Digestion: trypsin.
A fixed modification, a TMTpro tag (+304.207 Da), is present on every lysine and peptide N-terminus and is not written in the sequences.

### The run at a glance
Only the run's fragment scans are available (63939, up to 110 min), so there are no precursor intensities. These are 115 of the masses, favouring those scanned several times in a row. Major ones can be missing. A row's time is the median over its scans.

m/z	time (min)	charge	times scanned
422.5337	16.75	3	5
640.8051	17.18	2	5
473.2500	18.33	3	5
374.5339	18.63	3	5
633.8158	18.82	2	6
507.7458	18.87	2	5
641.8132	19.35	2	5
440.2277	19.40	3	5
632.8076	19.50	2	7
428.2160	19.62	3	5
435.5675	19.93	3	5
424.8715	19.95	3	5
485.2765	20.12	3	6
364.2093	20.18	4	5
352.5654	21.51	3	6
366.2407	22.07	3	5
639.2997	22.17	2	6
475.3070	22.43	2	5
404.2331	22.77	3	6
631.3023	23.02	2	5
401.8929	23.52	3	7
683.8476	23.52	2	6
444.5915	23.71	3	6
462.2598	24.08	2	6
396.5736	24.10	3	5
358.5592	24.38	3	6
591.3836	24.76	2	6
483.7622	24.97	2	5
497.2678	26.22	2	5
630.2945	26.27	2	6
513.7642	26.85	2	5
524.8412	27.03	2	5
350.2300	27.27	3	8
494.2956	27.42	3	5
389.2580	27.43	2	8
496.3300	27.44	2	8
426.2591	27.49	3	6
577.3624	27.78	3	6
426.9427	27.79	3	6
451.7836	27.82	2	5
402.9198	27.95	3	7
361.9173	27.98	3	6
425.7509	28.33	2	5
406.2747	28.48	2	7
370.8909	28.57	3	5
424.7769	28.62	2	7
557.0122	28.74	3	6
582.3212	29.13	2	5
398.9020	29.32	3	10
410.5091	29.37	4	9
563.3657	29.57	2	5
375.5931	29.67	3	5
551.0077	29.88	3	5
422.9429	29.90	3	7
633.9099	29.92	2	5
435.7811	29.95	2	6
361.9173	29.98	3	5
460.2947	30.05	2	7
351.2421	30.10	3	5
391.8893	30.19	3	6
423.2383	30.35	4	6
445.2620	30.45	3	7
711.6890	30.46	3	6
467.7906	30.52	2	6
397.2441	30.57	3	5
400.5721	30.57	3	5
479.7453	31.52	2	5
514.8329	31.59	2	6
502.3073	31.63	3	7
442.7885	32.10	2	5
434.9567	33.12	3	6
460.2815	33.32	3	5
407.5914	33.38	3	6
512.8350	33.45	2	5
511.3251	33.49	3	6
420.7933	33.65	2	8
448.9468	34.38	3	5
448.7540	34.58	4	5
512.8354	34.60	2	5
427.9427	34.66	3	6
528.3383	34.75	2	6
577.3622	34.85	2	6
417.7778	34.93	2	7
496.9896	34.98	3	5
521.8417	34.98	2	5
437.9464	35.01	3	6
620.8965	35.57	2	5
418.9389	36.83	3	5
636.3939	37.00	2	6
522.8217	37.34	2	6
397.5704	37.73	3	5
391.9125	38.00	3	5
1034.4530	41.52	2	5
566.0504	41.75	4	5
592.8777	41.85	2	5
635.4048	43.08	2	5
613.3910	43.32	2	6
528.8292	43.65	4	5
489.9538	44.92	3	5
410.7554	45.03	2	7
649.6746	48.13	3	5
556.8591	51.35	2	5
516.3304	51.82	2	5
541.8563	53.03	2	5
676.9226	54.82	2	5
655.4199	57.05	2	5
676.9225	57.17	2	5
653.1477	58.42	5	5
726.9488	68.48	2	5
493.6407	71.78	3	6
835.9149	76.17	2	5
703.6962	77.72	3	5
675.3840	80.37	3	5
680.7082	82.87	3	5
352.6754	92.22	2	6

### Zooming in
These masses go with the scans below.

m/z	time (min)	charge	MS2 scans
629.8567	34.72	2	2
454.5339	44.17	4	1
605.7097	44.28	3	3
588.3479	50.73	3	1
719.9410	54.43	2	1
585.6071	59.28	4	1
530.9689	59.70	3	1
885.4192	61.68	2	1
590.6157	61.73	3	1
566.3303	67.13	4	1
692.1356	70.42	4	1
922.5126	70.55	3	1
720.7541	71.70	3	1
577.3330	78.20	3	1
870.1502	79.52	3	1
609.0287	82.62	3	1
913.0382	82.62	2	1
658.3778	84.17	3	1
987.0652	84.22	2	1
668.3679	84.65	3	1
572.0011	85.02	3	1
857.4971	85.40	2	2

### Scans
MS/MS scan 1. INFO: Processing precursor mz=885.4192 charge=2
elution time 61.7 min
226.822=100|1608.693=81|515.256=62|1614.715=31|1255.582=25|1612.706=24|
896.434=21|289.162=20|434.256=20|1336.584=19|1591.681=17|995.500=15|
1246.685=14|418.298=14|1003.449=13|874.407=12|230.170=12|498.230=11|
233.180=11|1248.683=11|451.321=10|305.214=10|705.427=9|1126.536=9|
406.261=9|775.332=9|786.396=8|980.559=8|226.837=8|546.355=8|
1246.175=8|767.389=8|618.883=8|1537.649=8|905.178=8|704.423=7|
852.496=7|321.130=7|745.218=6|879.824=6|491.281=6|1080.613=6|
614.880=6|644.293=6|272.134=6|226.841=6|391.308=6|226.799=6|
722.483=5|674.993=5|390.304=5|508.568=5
Call: EGFEEVMEPENR - firm, 99%
Fragment matches:
y2+ 289.162
y4+ 515.256
y5+ 644.293
y6+ 775.332
y7+ 874.407
y8+ 1003.449
y11+ 1336.584
b1+ 434.256
b2+ 491.281
b4+ 767.389
b5+ 896.434
b6+ 995.500
b7+ 1126.536
b8+ 1255.582
y2-NH3+ 272.134
y4-NH3+ 498.230
a1+ 406.261
intact tag 305.214

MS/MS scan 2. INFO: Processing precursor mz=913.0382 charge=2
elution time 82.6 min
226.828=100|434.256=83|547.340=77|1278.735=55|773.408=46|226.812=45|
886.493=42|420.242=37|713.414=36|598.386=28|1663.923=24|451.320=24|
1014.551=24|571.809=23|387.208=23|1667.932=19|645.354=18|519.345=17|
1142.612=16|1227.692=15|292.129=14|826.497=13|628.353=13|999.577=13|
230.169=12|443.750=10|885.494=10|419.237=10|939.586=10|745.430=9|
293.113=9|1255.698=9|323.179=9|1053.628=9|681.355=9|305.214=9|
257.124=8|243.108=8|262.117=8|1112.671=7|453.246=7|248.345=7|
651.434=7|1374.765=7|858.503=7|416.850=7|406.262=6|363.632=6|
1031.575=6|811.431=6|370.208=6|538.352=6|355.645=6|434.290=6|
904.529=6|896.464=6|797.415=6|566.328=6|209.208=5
Call: EIPQNLIDFK - firm, 99%
Fragment matches:
y1+ 451.320
y2+ 598.386
y3+ 713.414
y4+ 826.497
y5+ 939.586
y6+ 1053.628
y8+ 1278.735
b1+ 434.256
b2+ 547.340
b5+ 886.493
b6+ 999.577
b7+ 1112.671
b8+ 1227.692
b9+ 1374.765
y1-NH3+ 434.290
a1+ 406.262
a2+ 519.345
a5+ 858.503
precursor-NH3++ 904.529
int. QN 243.108
int. IPQN 453.246
int. PQNLI 566.328
int. PQNLID 681.355
intact tag 305.214
Further peaks fit a co-eluting peptide: DPQQIQQIFNQY, charge 2, m/z 913.47; its peaks: b3+ 645.354, b4+ 773.408, b6+ 1014.551, b7+ 1142.612, b8+ 1255.698

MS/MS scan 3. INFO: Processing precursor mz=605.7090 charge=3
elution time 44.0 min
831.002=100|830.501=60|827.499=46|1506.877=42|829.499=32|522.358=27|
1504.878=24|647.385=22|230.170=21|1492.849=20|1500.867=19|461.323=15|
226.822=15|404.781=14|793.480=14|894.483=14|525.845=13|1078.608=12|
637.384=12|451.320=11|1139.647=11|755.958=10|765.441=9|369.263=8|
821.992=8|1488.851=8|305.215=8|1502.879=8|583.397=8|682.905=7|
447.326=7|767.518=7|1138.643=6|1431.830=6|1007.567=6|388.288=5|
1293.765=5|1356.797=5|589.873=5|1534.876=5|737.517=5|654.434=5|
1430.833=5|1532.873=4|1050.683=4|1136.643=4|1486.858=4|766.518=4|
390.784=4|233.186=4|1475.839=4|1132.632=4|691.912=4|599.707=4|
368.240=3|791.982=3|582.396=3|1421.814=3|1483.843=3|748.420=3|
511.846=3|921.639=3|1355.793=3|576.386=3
Call: KAIEQDAK - firm, 99%
Fragment matches:
y1+ 451.320
y2+ 522.358
y3+ 637.384
y4+ 765.441
y5+ 894.483
y6+ 1007.567
y7+ 1078.608
b1+ 737.517
b1++ 369.263
b2++ 404.781
b3+ 921.639
b3++ 461.323
b4+ 1050.683
b4++ 525.845
b5++ 589.873
b6+ 1293.765
b6++ 647.385
b7++ 682.905
y4-NH3+ 748.420
precursor-H2O+++ 599.707
intact tag 305.215

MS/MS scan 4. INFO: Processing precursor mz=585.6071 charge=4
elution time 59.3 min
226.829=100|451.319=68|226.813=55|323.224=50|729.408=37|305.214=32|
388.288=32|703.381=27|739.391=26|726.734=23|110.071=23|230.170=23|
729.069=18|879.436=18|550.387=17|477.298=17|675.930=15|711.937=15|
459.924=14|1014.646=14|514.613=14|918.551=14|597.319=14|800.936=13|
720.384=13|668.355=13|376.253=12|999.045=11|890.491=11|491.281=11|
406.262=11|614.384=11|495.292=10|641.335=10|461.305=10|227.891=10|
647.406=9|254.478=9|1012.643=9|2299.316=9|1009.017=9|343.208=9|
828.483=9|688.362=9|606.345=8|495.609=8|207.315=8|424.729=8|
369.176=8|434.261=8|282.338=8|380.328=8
Call: ATIGDQVKPGDVVK - firm, 99%
Fragment matches:
y1+ 451.319
y2+ 550.387
y6+ 918.551
y7++ 675.930
b1+ 376.253
b2+ 477.298
b4+ 647.406
b6+ 890.491
intact tag 305.214

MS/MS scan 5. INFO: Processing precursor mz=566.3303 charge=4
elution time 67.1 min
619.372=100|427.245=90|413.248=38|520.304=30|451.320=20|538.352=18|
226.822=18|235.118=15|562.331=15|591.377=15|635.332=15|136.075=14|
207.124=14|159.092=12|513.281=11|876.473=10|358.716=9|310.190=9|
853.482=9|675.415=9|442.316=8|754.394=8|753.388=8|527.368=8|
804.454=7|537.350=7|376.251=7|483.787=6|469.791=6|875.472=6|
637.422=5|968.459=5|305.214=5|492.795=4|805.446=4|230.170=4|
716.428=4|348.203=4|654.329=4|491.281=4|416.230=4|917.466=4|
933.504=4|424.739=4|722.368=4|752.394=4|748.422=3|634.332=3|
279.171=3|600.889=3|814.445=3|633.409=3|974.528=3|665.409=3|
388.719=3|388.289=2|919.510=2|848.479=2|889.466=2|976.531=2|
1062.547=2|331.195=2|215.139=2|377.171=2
Call: AWLEEEM(ox)GIKK - good, 90%
Fragment matches:
y1+ 451.320
y2++ 442.316
y4++ 527.368
y5++ 600.889
y6++ 665.409
b1+ 376.251
b2+ 562.331
b3+ 675.415
b4+ 804.454
b5+ 933.504
b6+ 1062.547
y6-CH4SO++ 633.409
imm. W 159.092
intact tag 305.214
Further peaks fit a co-eluting peptide: DSQIGAWVSK, charge 3, m/z 566.99; its peaks: y2+ 538.352, b3+ 635.332, y3+ 637.422, b4+ 748.422, b6+ 876.473

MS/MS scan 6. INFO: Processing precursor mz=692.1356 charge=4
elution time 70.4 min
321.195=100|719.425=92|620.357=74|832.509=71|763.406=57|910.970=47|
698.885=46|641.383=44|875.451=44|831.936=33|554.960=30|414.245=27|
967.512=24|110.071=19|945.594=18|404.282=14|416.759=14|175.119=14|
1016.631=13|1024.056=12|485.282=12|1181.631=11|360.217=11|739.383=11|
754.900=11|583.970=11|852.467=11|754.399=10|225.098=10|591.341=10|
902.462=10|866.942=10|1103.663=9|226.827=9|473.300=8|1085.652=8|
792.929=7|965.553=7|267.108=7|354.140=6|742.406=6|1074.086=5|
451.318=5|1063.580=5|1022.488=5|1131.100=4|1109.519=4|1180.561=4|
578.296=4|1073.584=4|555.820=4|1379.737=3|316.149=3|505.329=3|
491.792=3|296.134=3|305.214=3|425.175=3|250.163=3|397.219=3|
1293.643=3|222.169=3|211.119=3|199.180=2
Call: VTDVLLASHENTAQIIDARPAAR - firm, 99%
Fragment matches:
y1+ 175.119
y4+ 414.245
y6+ 641.383
y6++ 321.195
y9++ 491.792
y10++ 555.820
y11++ 591.341
y13++ 698.885
y14++ 763.406
y15++ 831.936
y15+++ 554.960
y16++ 875.451
y16+++ 583.970
y17++ 910.970
y18++ 967.512
y19++ 1024.056
y20++ 1073.584
y21++ 1131.100
y21+++ 754.399
y22++ 1181.631
b1+ 404.282
b2+ 505.329
b3+ 620.357
b4+ 719.425
b5+ 832.509
b6+ 945.594
b7+ 1016.631
b8+ 1103.663
b11++ 742.406
b12++ 792.929
y4-NH3+ 397.219
y7-NH3+ 739.383
y8-NH3+ 852.467
y9-NH3+ 965.553
y13-NH3+ 1379.737
y14-NH3++ 754.900
y16-NH3++ 866.942
y17-NH3++ 902.462
b8-H2O+ 1085.652
int. SH 225.098
int. HE 267.108
int. ASH 296.134
int. TDV 316.149
int. SHE 354.140
int. ASHE 425.175
imm. H 110.071
intact tag 305.214
y20++ 13C 1074.086

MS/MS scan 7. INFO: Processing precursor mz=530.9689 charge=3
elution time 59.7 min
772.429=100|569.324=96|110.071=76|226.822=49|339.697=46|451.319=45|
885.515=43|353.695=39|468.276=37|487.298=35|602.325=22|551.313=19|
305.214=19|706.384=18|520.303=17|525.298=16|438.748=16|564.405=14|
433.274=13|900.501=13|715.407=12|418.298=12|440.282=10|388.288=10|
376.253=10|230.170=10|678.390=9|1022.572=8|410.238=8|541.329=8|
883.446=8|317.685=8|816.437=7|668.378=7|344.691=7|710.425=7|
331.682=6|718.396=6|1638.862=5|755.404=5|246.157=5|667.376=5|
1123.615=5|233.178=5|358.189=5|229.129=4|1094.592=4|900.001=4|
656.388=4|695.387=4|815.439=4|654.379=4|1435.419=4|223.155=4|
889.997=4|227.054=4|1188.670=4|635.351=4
Call: YTHLGIDQLAR - firm, 99%
Fragment matches:
y2+ 246.157
y4+ 487.298
y5+ 602.325
y6+ 715.407
y7+ 772.429
y8+ 885.515
y9+ 1022.572
y10+ 1123.615
b1+ 468.276
b2+ 569.324
b3+ 706.384
b3++ 353.695
b4++ 410.238
b5++ 438.748
y2-NH3+ 229.129
y7-NH3+ 755.404
b2-H2O+ 551.313
b3-H2O++ 344.691
a1+ 440.282
a2+ 541.329
a3+ 678.390
precursor-NH3+++ 525.298
imm. H 110.071
intact tag 305.214

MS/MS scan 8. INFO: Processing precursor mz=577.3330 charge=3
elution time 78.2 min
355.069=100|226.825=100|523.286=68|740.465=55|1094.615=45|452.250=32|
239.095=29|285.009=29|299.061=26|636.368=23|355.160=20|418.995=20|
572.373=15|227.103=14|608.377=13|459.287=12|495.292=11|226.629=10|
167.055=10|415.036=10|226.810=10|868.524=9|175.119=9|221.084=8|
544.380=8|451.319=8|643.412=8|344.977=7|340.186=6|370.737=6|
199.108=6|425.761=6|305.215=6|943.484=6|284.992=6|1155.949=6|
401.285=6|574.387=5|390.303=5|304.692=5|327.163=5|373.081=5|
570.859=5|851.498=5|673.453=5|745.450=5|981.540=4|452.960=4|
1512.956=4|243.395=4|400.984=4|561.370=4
Call: M(ox)AIPEQPLEILR - firm, 99%
Fragment matches:
y1+ 175.119
y3+ 401.285
y5+ 643.412
y6+ 740.465
y6++ 370.737
y7+ 868.524
y9+ 1094.615
b1+ 452.250
b2+ 523.286
b3+ 636.368
y7-NH3+ 851.498
y7-H2O++ 425.761
b2-CH4SO+ 459.287
b3-CH4SO+ 572.373
a2+ 495.292
a3+ 608.377
int. IPE 340.186
int. PEQ 355.160
intact tag 305.215

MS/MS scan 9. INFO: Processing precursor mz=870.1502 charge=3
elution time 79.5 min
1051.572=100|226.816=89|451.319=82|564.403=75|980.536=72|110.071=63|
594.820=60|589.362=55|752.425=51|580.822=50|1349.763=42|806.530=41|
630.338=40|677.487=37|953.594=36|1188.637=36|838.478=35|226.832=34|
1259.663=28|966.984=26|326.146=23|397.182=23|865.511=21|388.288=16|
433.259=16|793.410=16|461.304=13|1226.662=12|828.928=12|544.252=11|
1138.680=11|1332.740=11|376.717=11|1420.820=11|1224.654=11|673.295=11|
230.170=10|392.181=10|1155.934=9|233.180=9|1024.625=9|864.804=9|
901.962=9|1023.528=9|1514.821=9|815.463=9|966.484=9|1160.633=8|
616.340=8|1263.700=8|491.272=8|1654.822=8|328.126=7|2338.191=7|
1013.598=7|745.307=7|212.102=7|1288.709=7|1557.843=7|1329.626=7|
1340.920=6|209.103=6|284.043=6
Call: GVQYIDAHAPNNAFEILK - firm, 99%
Fragment matches:
y1+ 451.319
y2+ 564.403
y3+ 677.487
y4+ 806.530
y5+ 953.594
y6+ 1024.625
y7+ 1138.680
y9+ 1349.763
y10+ 1420.820
b2+ 461.304
b3+ 589.362
b4+ 752.425
b5+ 865.511
b6+ 980.536
b7+ 1051.572
b8+ 1188.637
b8++ 594.820
b9+ 1259.663
b9++ 630.338
b14++ 901.962
b15++ 966.484
y9-NH3+ 1332.740
a8+ 1160.633
int. AH 209.103
int. PN 212.102
int. PNN 326.146
int. YID 392.181
int. APNN 397.182
int. PNNAF 544.252
int. PNNAFE 673.295
imm. H 110.071

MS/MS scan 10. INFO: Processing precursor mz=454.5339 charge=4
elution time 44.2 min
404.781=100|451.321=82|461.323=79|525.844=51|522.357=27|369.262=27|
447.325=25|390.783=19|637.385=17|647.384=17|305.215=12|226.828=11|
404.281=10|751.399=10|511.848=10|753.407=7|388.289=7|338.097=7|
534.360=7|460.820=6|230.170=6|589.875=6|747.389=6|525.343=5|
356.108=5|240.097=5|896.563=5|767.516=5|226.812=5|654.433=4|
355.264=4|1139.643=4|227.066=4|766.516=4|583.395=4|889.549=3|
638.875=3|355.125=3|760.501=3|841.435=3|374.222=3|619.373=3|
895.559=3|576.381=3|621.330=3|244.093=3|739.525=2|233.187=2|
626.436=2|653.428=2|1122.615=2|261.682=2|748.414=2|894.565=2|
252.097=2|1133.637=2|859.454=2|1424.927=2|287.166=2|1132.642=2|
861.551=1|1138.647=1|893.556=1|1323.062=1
Same neutral mass as scan 3, in a different charge state and at about the same time. The peaks in common include scan 3's b2++, b3++, b4++, b5++, b6++, y1+, y2+ and y3+.
Call: KAIEQDAK - firm, 99%
Fragment matches:
y1+ 451.321
y2+ 522.357
y2++ 261.682
y3+ 637.385
b1++ 369.262
b2++ 404.781
b3++ 461.323
b4++ 525.844
b5++ 589.875
b6++ 647.384
y3-H2O+ 619.373
y4-NH3+ 748.414
y4-H2O++ 374.222
b6-NH3++ 638.875
int. QD 244.093
intact tag 305.215

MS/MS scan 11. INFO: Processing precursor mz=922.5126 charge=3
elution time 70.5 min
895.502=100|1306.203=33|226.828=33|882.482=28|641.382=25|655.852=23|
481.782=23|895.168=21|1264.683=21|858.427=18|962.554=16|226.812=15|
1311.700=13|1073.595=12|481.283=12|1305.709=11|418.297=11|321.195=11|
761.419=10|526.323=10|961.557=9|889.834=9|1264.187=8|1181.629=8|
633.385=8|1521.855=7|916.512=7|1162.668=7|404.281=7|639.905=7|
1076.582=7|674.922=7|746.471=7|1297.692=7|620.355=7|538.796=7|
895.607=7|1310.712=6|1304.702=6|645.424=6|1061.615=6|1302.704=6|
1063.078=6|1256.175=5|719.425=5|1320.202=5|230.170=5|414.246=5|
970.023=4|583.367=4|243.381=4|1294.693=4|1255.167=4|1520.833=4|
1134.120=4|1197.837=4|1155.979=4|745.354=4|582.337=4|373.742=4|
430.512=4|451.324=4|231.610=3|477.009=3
The same neutral mass as scan 6, in a different charge state and at about the same time. Recurring here: scan 6's b1+, b3+, b4+, y4+, y6+, y6++, y20++ and y22++.
Call: VTDVLLASHENTAQIIDARPAAR - tentative, 60%
Fragment matches:
y4+ 414.246
y6+ 641.382
y6++ 321.195
y20++ 1073.595
y22++ 1181.629
b1+ 404.281
b3+ 620.355
b4+ 719.425
b17++ 1063.078
y11-H2O++ 582.337
precursor-H2O+++ 916.512

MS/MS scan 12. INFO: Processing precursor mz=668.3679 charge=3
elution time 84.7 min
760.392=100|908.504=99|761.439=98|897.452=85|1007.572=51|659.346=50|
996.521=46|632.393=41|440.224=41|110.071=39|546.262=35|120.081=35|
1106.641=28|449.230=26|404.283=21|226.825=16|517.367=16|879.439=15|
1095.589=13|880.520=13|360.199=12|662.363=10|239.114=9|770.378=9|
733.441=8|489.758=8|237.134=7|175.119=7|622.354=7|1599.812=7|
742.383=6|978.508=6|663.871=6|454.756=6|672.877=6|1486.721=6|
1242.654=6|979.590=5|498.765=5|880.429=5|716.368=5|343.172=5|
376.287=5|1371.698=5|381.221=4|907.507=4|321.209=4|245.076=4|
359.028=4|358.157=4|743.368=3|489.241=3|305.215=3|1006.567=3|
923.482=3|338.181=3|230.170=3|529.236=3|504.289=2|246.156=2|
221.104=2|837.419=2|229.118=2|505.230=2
Call: VLDEFVVHTLGENAR - firm, 99%
Fragment matches:
y1+ 175.119
y2+ 246.156
y3+ 360.199
y4+ 489.241
y5+ 546.262
y6+ 659.346
y7+ 760.392
y8+ 897.452
y8++ 449.230
y9+ 996.521
y9++ 498.765
y10+ 1095.589
y11+ 1242.654
y12+ 1371.698
y13+ 1486.721
y14+ 1599.812
b1+ 404.283
b2+ 517.367
b3+ 632.393
b4+ 761.439
b5+ 908.504
b6+ 1007.572
b7+ 1106.641
b8++ 622.354
b9++ 672.877
y3-NH3+ 343.172
y5-NH3+ 529.236
y7-H2O+ 742.383
y7-NH3+ 743.368
y8-H2O+ 879.439
y8-NH3+ 880.429
y8-H2O++ 440.224
y9-H2O+ 978.508
y9-H2O++ 489.758
b9-H2O++ 663.871
a1+ 376.287
a4+ 733.441
precursor-H2O+++ 662.363
int. HT-H2O 221.104
int. LD 229.118
int. VH 237.134
int. HT 239.114
int. DE 245.076
int. VHT 338.181
int. LDE 358.157
int. LDEF 505.230
imm. H 110.071
imm. F 120.081
intact tag 305.215

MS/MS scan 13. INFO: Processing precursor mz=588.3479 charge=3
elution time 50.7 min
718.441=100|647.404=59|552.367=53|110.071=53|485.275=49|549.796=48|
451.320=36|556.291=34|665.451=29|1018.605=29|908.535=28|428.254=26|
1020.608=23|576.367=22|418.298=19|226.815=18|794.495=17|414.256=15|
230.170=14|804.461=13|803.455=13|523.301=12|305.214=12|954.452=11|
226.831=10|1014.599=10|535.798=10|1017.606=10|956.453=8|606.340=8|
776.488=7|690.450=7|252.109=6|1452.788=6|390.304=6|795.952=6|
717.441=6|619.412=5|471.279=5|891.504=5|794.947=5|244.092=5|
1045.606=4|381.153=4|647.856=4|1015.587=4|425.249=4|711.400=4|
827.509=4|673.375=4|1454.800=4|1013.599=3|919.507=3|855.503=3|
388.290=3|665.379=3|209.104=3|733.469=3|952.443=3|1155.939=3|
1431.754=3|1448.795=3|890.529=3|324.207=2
Call: ISAAAHNELTK - firm, 99%
Fragment matches:
y1+ 451.320
y2+ 552.367
y3+ 665.451
y4+ 794.495
y5+ 908.535
y6++ 523.301
y10++ 673.375
b1+ 418.298
b3+ 576.367
b4+ 647.404
b5+ 718.441
b6+ 855.503
b6++ 428.254
b7++ 485.275
b8++ 549.796
b9++ 606.340
y4-H2O+ 776.488
y5-H2O+ 890.529
y5-NH3+ 891.504
b10-H2O++ 647.856
a1+ 390.304
a4+ 619.412
a5+ 690.450
a6+ 827.509
int. AH 209.104
int. NE 244.092
int. HN 252.109
int. HNE 381.153
imm. H 110.071
intact tag 305.214

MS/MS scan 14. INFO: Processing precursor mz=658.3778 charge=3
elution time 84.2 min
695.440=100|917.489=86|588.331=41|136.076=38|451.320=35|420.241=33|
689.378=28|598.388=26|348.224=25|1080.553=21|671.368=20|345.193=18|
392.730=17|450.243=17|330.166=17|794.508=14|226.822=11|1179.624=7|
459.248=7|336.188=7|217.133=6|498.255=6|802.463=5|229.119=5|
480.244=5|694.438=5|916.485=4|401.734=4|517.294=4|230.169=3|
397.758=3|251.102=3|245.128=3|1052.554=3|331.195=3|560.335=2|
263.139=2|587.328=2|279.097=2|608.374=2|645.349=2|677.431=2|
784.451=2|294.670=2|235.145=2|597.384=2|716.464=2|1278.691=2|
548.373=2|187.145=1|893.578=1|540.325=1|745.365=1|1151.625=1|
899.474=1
Call: DPATLDYVVPFK - firm, 99%
Fragment matches:
y1+ 451.320
y2+ 598.388
y3+ 695.440
y3++ 348.224
y4+ 794.508
y4++ 397.758
y5+ 893.578
b1+ 420.241
b2+ 517.294
b3+ 588.331
b4+ 689.378
b5+ 802.463
b6+ 917.489
b7+ 1080.553
b8+ 1179.624
b9+ 1278.691
y3-H2O+ 677.431
b4-H2O+ 671.368
b5-H2O+ 784.451
b6-H2O+ 899.474
a3+ 560.335
a7+ 1052.554
a8+ 1151.625
int. PF-CO 217.133
int. LD 229.119
int. YV-CO 235.145
int. PF 245.128
int. DY-CO 251.102
int. YV 263.139
int. DY 279.097
int. TLD 330.166
int. PATLD 498.255
imm. Y 136.076

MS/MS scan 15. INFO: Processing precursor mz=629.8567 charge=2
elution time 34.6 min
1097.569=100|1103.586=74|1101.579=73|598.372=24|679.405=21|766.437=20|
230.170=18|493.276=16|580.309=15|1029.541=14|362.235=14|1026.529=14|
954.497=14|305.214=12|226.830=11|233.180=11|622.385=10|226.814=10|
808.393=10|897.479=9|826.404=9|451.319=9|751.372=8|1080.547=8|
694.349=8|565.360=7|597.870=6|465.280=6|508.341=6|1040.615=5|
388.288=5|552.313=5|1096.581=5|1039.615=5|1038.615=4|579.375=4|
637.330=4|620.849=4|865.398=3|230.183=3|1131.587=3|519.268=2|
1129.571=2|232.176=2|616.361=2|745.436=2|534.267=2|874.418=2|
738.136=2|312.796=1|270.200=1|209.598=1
Call: GMSGGGGK - firm, 99%
Fragment matches:
y1+ 451.319
y2+ 508.341
y3+ 565.360
y4+ 622.385
y5+ 679.405
y6+ 766.437
y7+ 897.479
b1+ 362.235
b2+ 493.276
b3+ 580.309
b4+ 637.330
b5+ 694.349
b6+ 751.372
b7+ 808.393
a2+ 465.280
a3+ 552.313
precursor-H2O++ 620.849
intact tag 305.214

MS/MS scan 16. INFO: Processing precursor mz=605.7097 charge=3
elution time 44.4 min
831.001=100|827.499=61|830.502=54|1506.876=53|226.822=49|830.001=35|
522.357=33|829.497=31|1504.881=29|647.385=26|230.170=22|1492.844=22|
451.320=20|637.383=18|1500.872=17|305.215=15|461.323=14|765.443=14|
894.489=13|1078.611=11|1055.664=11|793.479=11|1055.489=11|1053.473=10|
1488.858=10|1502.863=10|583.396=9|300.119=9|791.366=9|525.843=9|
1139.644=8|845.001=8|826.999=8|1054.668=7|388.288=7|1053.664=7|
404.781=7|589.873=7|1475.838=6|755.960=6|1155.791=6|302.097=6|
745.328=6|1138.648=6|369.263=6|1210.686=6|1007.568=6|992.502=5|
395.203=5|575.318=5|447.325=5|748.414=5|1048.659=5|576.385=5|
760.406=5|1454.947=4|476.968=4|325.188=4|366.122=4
The same neutral mass as scan 10, in a different charge state and at about the same time. Recurring here: that scan's b2++, b3++, b4++, b5++, b6++, y1+, y2+ and y3+.
Call: KAIEQDAK - firm, 99%
Fragment matches:
y1+ 451.320
y2+ 522.357
y3+ 637.383
y4+ 765.443
y5+ 894.489
y6+ 1007.568
y7+ 1078.611
b1++ 369.263
b2++ 404.781
b3++ 461.323
b4++ 525.843
b5++ 589.873
b6++ 647.385
y4-NH3+ 748.414
intact tag 305.215

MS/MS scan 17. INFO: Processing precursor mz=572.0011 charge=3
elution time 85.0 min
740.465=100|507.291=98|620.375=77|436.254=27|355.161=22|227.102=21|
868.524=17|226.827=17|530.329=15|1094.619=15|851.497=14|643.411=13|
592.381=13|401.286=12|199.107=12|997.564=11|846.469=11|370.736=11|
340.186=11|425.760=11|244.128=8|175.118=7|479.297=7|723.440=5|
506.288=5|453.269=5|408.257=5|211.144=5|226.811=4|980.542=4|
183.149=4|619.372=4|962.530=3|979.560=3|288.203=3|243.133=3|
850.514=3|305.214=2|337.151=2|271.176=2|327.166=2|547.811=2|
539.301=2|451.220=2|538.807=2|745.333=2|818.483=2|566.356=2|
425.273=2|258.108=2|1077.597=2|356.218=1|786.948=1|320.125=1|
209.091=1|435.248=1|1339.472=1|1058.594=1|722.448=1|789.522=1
Compared with scan 8, the neutral mass is about 16.00 Da lighter. Recurring here: scan 8's y1+, y3+, y5+, y6+, y6++, y7+ and y9+. Moved by the same mass: scan 8's b1+ to 436.254, b2+ to 507.291, b3+ to 620.375.
Call: MAIPEQPLEILR - firm, 99%
Fragment matches:
y1+ 175.118
y2+ 288.203
y3+ 401.286
y4+ 530.329
y5+ 643.411
y6+ 740.465
y6++ 370.736
y7+ 868.524
y8+ 997.564
y9+ 1094.619
y9++ 547.811
b1+ 436.254
b2+ 507.291
b3+ 620.375
b5+ 846.469
y2-NH3+ 271.176
y6-H2O+ 722.448
y6-NH3+ 723.440
y7-H2O+ 850.514
y7-NH3+ 851.497
y7-H2O++ 425.760
y8-H2O+ 979.560
y8-NH3+ 980.542
y9-NH3+ 1077.597
y9-H2O++ 538.807
y9-NH3++ 539.301
a1+ 408.257
a2+ 479.297
a3+ 592.381
int. IP-CO 183.149
int. PE-CO 199.107
int. PE-H2O 209.091
int. IP 211.144
int. PE 227.102
int. LE 243.133
int. EQ 258.108
int. PEQ-H2O 337.151
int. IPE 340.186
int. PEQ 355.161
int. LEI 356.218
int. PLEI 453.269
int. PLEIL 566.356
intact tag 305.214

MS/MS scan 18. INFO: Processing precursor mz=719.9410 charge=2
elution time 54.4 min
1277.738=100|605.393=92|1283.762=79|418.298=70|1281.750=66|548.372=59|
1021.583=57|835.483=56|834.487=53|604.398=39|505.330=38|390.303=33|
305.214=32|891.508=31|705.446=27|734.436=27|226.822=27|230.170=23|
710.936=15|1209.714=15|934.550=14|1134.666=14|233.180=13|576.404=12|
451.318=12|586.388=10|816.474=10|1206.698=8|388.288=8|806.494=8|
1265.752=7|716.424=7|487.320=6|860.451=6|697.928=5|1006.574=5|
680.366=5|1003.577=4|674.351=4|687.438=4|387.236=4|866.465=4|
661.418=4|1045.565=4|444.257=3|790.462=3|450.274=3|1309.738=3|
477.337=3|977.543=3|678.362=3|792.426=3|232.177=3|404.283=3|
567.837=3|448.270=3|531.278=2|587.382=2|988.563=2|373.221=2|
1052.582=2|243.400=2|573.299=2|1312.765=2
Call: ISVTEGPK - firm, 99%
Fragment matches:
y1+ 451.318
y2+ 548.372
y3+ 605.393
y4+ 734.436
y5+ 835.483
y6+ 934.550
y7+ 1021.583
b1+ 418.298
b2+ 505.330
b3+ 604.398
b4+ 705.446
b5+ 834.487
b6+ 891.508
b7+ 988.563
y3-H2O+ 587.382
y4-H2O+ 716.424
y7-H2O+ 1003.577
b2-H2O+ 487.320
b3-H2O+ 586.388
b4-H2O+ 687.438
b5-H2O+ 816.474
a1+ 390.303
a2+ 477.337
a3+ 576.404
a5+ 806.494
precursor-H2O++ 710.936
intact tag 305.214

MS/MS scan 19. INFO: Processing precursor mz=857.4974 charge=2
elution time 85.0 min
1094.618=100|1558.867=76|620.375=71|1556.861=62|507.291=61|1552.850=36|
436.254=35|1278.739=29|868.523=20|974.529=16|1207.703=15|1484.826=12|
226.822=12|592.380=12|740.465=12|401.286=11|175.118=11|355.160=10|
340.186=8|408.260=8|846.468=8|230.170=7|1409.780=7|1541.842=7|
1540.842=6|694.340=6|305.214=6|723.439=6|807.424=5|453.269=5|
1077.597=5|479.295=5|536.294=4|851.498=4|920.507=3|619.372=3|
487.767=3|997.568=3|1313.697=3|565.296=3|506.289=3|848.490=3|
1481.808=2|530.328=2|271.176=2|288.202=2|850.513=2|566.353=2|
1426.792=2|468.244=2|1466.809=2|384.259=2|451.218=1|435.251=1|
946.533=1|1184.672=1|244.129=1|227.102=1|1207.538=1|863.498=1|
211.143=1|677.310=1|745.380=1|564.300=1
The same neutral mass as scan 17, in a different charge state and at about the same time. Recurring here: scan 17's y1+, y2+, y3+, y4+, y6+, y7+, y8+ and y9+.
Call: MAIPEQPLEILR - firm, 99%
Fragment matches:
y1+ 175.118
y2+ 288.202
y3+ 401.286
y4+ 530.328
y6+ 740.465
y7+ 868.523
y8+ 997.568
y9+ 1094.618
y10+ 1207.703
y11+ 1278.739
b1+ 436.254
b2+ 507.291
b3+ 620.375
b5+ 846.468
b6+ 974.529
b8+ 1184.672
b9+ 1313.697
b10+ 1426.792
y2-NH3+ 271.176
y3-NH3+ 384.259
y6-NH3+ 723.439
y7-H2O+ 850.513
y7-NH3+ 851.498
y9-NH3+ 1077.597
a1+ 408.260
a2+ 479.295
a3+ 592.380
a6+ 946.533
precursor-H2O++ 848.490
int. IP 211.143
int. PE 227.102
int. IPE 340.186
int. PEQ 355.160
int. PLEI 453.269
int. IPEQ 468.244
int. PEQPL 565.296
int. PLEIL 566.353
int. PEQPLE 694.340
intact tag 305.214

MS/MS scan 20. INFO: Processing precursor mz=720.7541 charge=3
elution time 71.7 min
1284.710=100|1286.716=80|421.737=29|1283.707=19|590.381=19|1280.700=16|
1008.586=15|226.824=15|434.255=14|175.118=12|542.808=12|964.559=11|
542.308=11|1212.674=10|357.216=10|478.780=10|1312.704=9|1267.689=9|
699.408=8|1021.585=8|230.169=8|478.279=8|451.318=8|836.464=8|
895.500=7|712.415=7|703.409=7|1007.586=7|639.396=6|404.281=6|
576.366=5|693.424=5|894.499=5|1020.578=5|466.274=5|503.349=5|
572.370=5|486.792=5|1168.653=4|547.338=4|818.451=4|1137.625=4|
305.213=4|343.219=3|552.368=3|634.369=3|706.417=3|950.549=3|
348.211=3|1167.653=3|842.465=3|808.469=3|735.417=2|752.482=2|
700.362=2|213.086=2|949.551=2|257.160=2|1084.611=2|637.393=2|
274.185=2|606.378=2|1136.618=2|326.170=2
Call: GITHEIQIPDISTK - firm, 99%
Fragment matches:
y1+ 451.318
y2+ 552.368
y3+ 639.396
y4+ 752.482
y5++ 434.255
y6+ 964.559
b3+ 576.366
b4++ 357.216
b5+ 842.465
b5++ 421.737
b6++ 478.279
b7++ 542.308
b4-H2O++ 348.211
intact tag 305.213
b7++ 13C 542.808
Further peaks fit a co-eluting peptide: EISTTIAFVR, charge 2, m/z 720.92; its peaks: y1+ 175.118, y2+ 274.185, b2+ 547.338, b3+ 634.369, y6+ 706.417, b4+ 735.417, b5+ 836.464, y8+ 894.499, b6+ 949.551, y9+ 1007.586, b8+ 1167.653

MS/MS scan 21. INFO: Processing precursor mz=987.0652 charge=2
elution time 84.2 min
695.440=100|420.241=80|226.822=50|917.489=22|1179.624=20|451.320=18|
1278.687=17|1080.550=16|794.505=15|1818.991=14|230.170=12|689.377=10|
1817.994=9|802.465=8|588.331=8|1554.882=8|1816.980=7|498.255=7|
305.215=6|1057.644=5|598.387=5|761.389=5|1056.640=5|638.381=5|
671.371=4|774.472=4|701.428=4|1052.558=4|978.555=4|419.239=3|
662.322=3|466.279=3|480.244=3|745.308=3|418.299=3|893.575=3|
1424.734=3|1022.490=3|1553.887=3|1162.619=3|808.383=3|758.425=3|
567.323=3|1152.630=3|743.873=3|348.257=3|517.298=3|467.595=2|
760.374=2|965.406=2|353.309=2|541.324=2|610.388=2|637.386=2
Same neutral mass as scan 14, in a different charge state and at about the same time. Recurring here: scan 14's b7+, b8+, b9+, y1+, y2+, y3+, y4+ and y5+.
Call: DPATLDYVVPFK - firm, 99%
Fragment matches:
y1+ 451.320
y2+ 598.387
y3+ 695.440
y4+ 794.505
y5+ 893.575
y6+ 1056.640
y11+ 1553.887
b1+ 420.241
b2+ 517.298
b3+ 588.331
b4+ 689.377
b5+ 802.465
b6+ 917.489
b7+ 1080.550
b8+ 1179.624
b9+ 1278.687
b4-H2O+ 671.371
a5+ 774.472
a7+ 1052.558
precursor-NH3++ 978.555
int. PATLD 498.255
intact tag 305.215
y6+ 13C 1057.644

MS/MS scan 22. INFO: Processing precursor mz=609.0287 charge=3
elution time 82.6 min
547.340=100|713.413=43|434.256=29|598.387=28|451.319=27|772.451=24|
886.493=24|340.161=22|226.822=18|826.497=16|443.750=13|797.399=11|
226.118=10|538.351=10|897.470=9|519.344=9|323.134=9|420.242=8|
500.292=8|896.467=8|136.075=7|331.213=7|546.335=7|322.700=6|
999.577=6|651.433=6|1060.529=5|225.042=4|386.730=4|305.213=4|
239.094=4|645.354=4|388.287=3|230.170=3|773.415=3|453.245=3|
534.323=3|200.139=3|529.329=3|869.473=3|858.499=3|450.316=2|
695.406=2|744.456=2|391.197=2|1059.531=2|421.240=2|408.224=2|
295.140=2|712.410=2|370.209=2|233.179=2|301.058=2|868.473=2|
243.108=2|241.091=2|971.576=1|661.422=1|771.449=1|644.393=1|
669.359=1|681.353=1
Same neutral mass as scan 2, in a different charge state and at about the same time. The peaks in common include scan 2's b1+, b2+, b5+, b6+, y1+, y2+, y3+ and y4+.
Call: EIPQNLIDFK - firm, 99%
Fragment matches:
y1+ 451.319
y2+ 598.387
y3+ 713.413
y4+ 826.497
b1+ 434.256
b2+ 547.340
b3+ 644.393
b4+ 772.451
b5+ 886.493
b6+ 999.577
y3-H2O+ 695.406
b2-H2O+ 529.329
b5-NH3+ 869.473
a2+ 519.344
a4+ 744.456
a5+ 858.499
a6+ 971.576
int. PQ 226.118
int. QN 243.108
int. PQN 340.161
int. IPQN 453.245
int. PQNLID 681.353
intact tag 305.213
Further peaks fit a co-eluting peptide: FESEVYILSK, charge 3, m/z 608.35; its peaks: y2+ 538.351, y3+ 651.433, b4+ 797.399, b5+ 896.467, b6+ 1059.531

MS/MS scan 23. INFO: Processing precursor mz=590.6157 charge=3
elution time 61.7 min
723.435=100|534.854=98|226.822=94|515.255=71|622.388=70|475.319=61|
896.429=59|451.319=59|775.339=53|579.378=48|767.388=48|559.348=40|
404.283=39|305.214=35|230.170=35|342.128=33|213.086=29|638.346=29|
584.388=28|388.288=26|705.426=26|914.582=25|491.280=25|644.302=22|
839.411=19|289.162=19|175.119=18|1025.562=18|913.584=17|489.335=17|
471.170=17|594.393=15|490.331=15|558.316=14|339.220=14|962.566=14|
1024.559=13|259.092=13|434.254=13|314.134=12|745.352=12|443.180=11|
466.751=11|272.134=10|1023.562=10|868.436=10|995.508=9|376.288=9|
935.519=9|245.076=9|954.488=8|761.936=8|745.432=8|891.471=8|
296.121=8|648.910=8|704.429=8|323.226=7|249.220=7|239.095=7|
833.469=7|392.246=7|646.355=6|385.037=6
Same neutral mass as scan 1, in a different charge state and at about the same time. Shared peaks include scan 1's b2+, b4+, b5+, b6+, y2+, y4+, y5+ and y6+.
Call: EGFEEVMEPENR - firm, 99%
Fragment matches:
y1+ 175.119
y2+ 289.162
y4+ 515.255
y5+ 644.302
y6+ 775.339
b1+ 434.254
b2+ 491.280
b3+ 638.346
b4+ 767.388
b5+ 896.429
b6+ 995.508
y2-NH3+ 272.134
a5+ 868.436
intact tag 305.214
Further peaks fit a co-eluting peptide: VAFTPDEEVGKGAK, charge 4, m/z 590.85; its peaks: y1+ 451.319, b2+ 475.319, y3+ 579.378, b3+ 622.388, b4+ 723.435, b6+ 935.519

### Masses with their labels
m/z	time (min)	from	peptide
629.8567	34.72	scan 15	GMSGGGGK
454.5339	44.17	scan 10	KAIEQDAK
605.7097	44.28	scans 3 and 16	KAIEQDAK
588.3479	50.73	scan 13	ISAAAHNELTK
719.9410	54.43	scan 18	ISVTEGPK
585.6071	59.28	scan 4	ATIGDQVKPGDVVK
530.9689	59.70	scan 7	YTHLGIDQLAR
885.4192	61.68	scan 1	EGFEEVMEPENR
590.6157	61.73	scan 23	EGFEEVMEPENR
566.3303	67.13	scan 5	AWLEEEM(ox)GIKK
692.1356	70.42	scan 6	VTDVLLASHENTAQIIDARPAAR
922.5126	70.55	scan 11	VTDVLLASHENTAQIIDARPAAR (uncertain)
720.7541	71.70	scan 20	GITHEIQIPDISTK
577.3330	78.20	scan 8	M(ox)AIPEQPLEILR
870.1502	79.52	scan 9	GVQYIDAHAPNNAFEILK
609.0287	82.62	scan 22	EIPQNLIDFK
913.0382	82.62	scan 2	EIPQNLIDFK
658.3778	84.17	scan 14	DPATLDYVVPFK
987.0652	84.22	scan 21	DPATLDYVVPFK
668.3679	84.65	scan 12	VLDEFVVHTLGENAR
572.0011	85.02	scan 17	MAIPEQPLEILR
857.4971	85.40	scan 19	MAIPEQPLEILR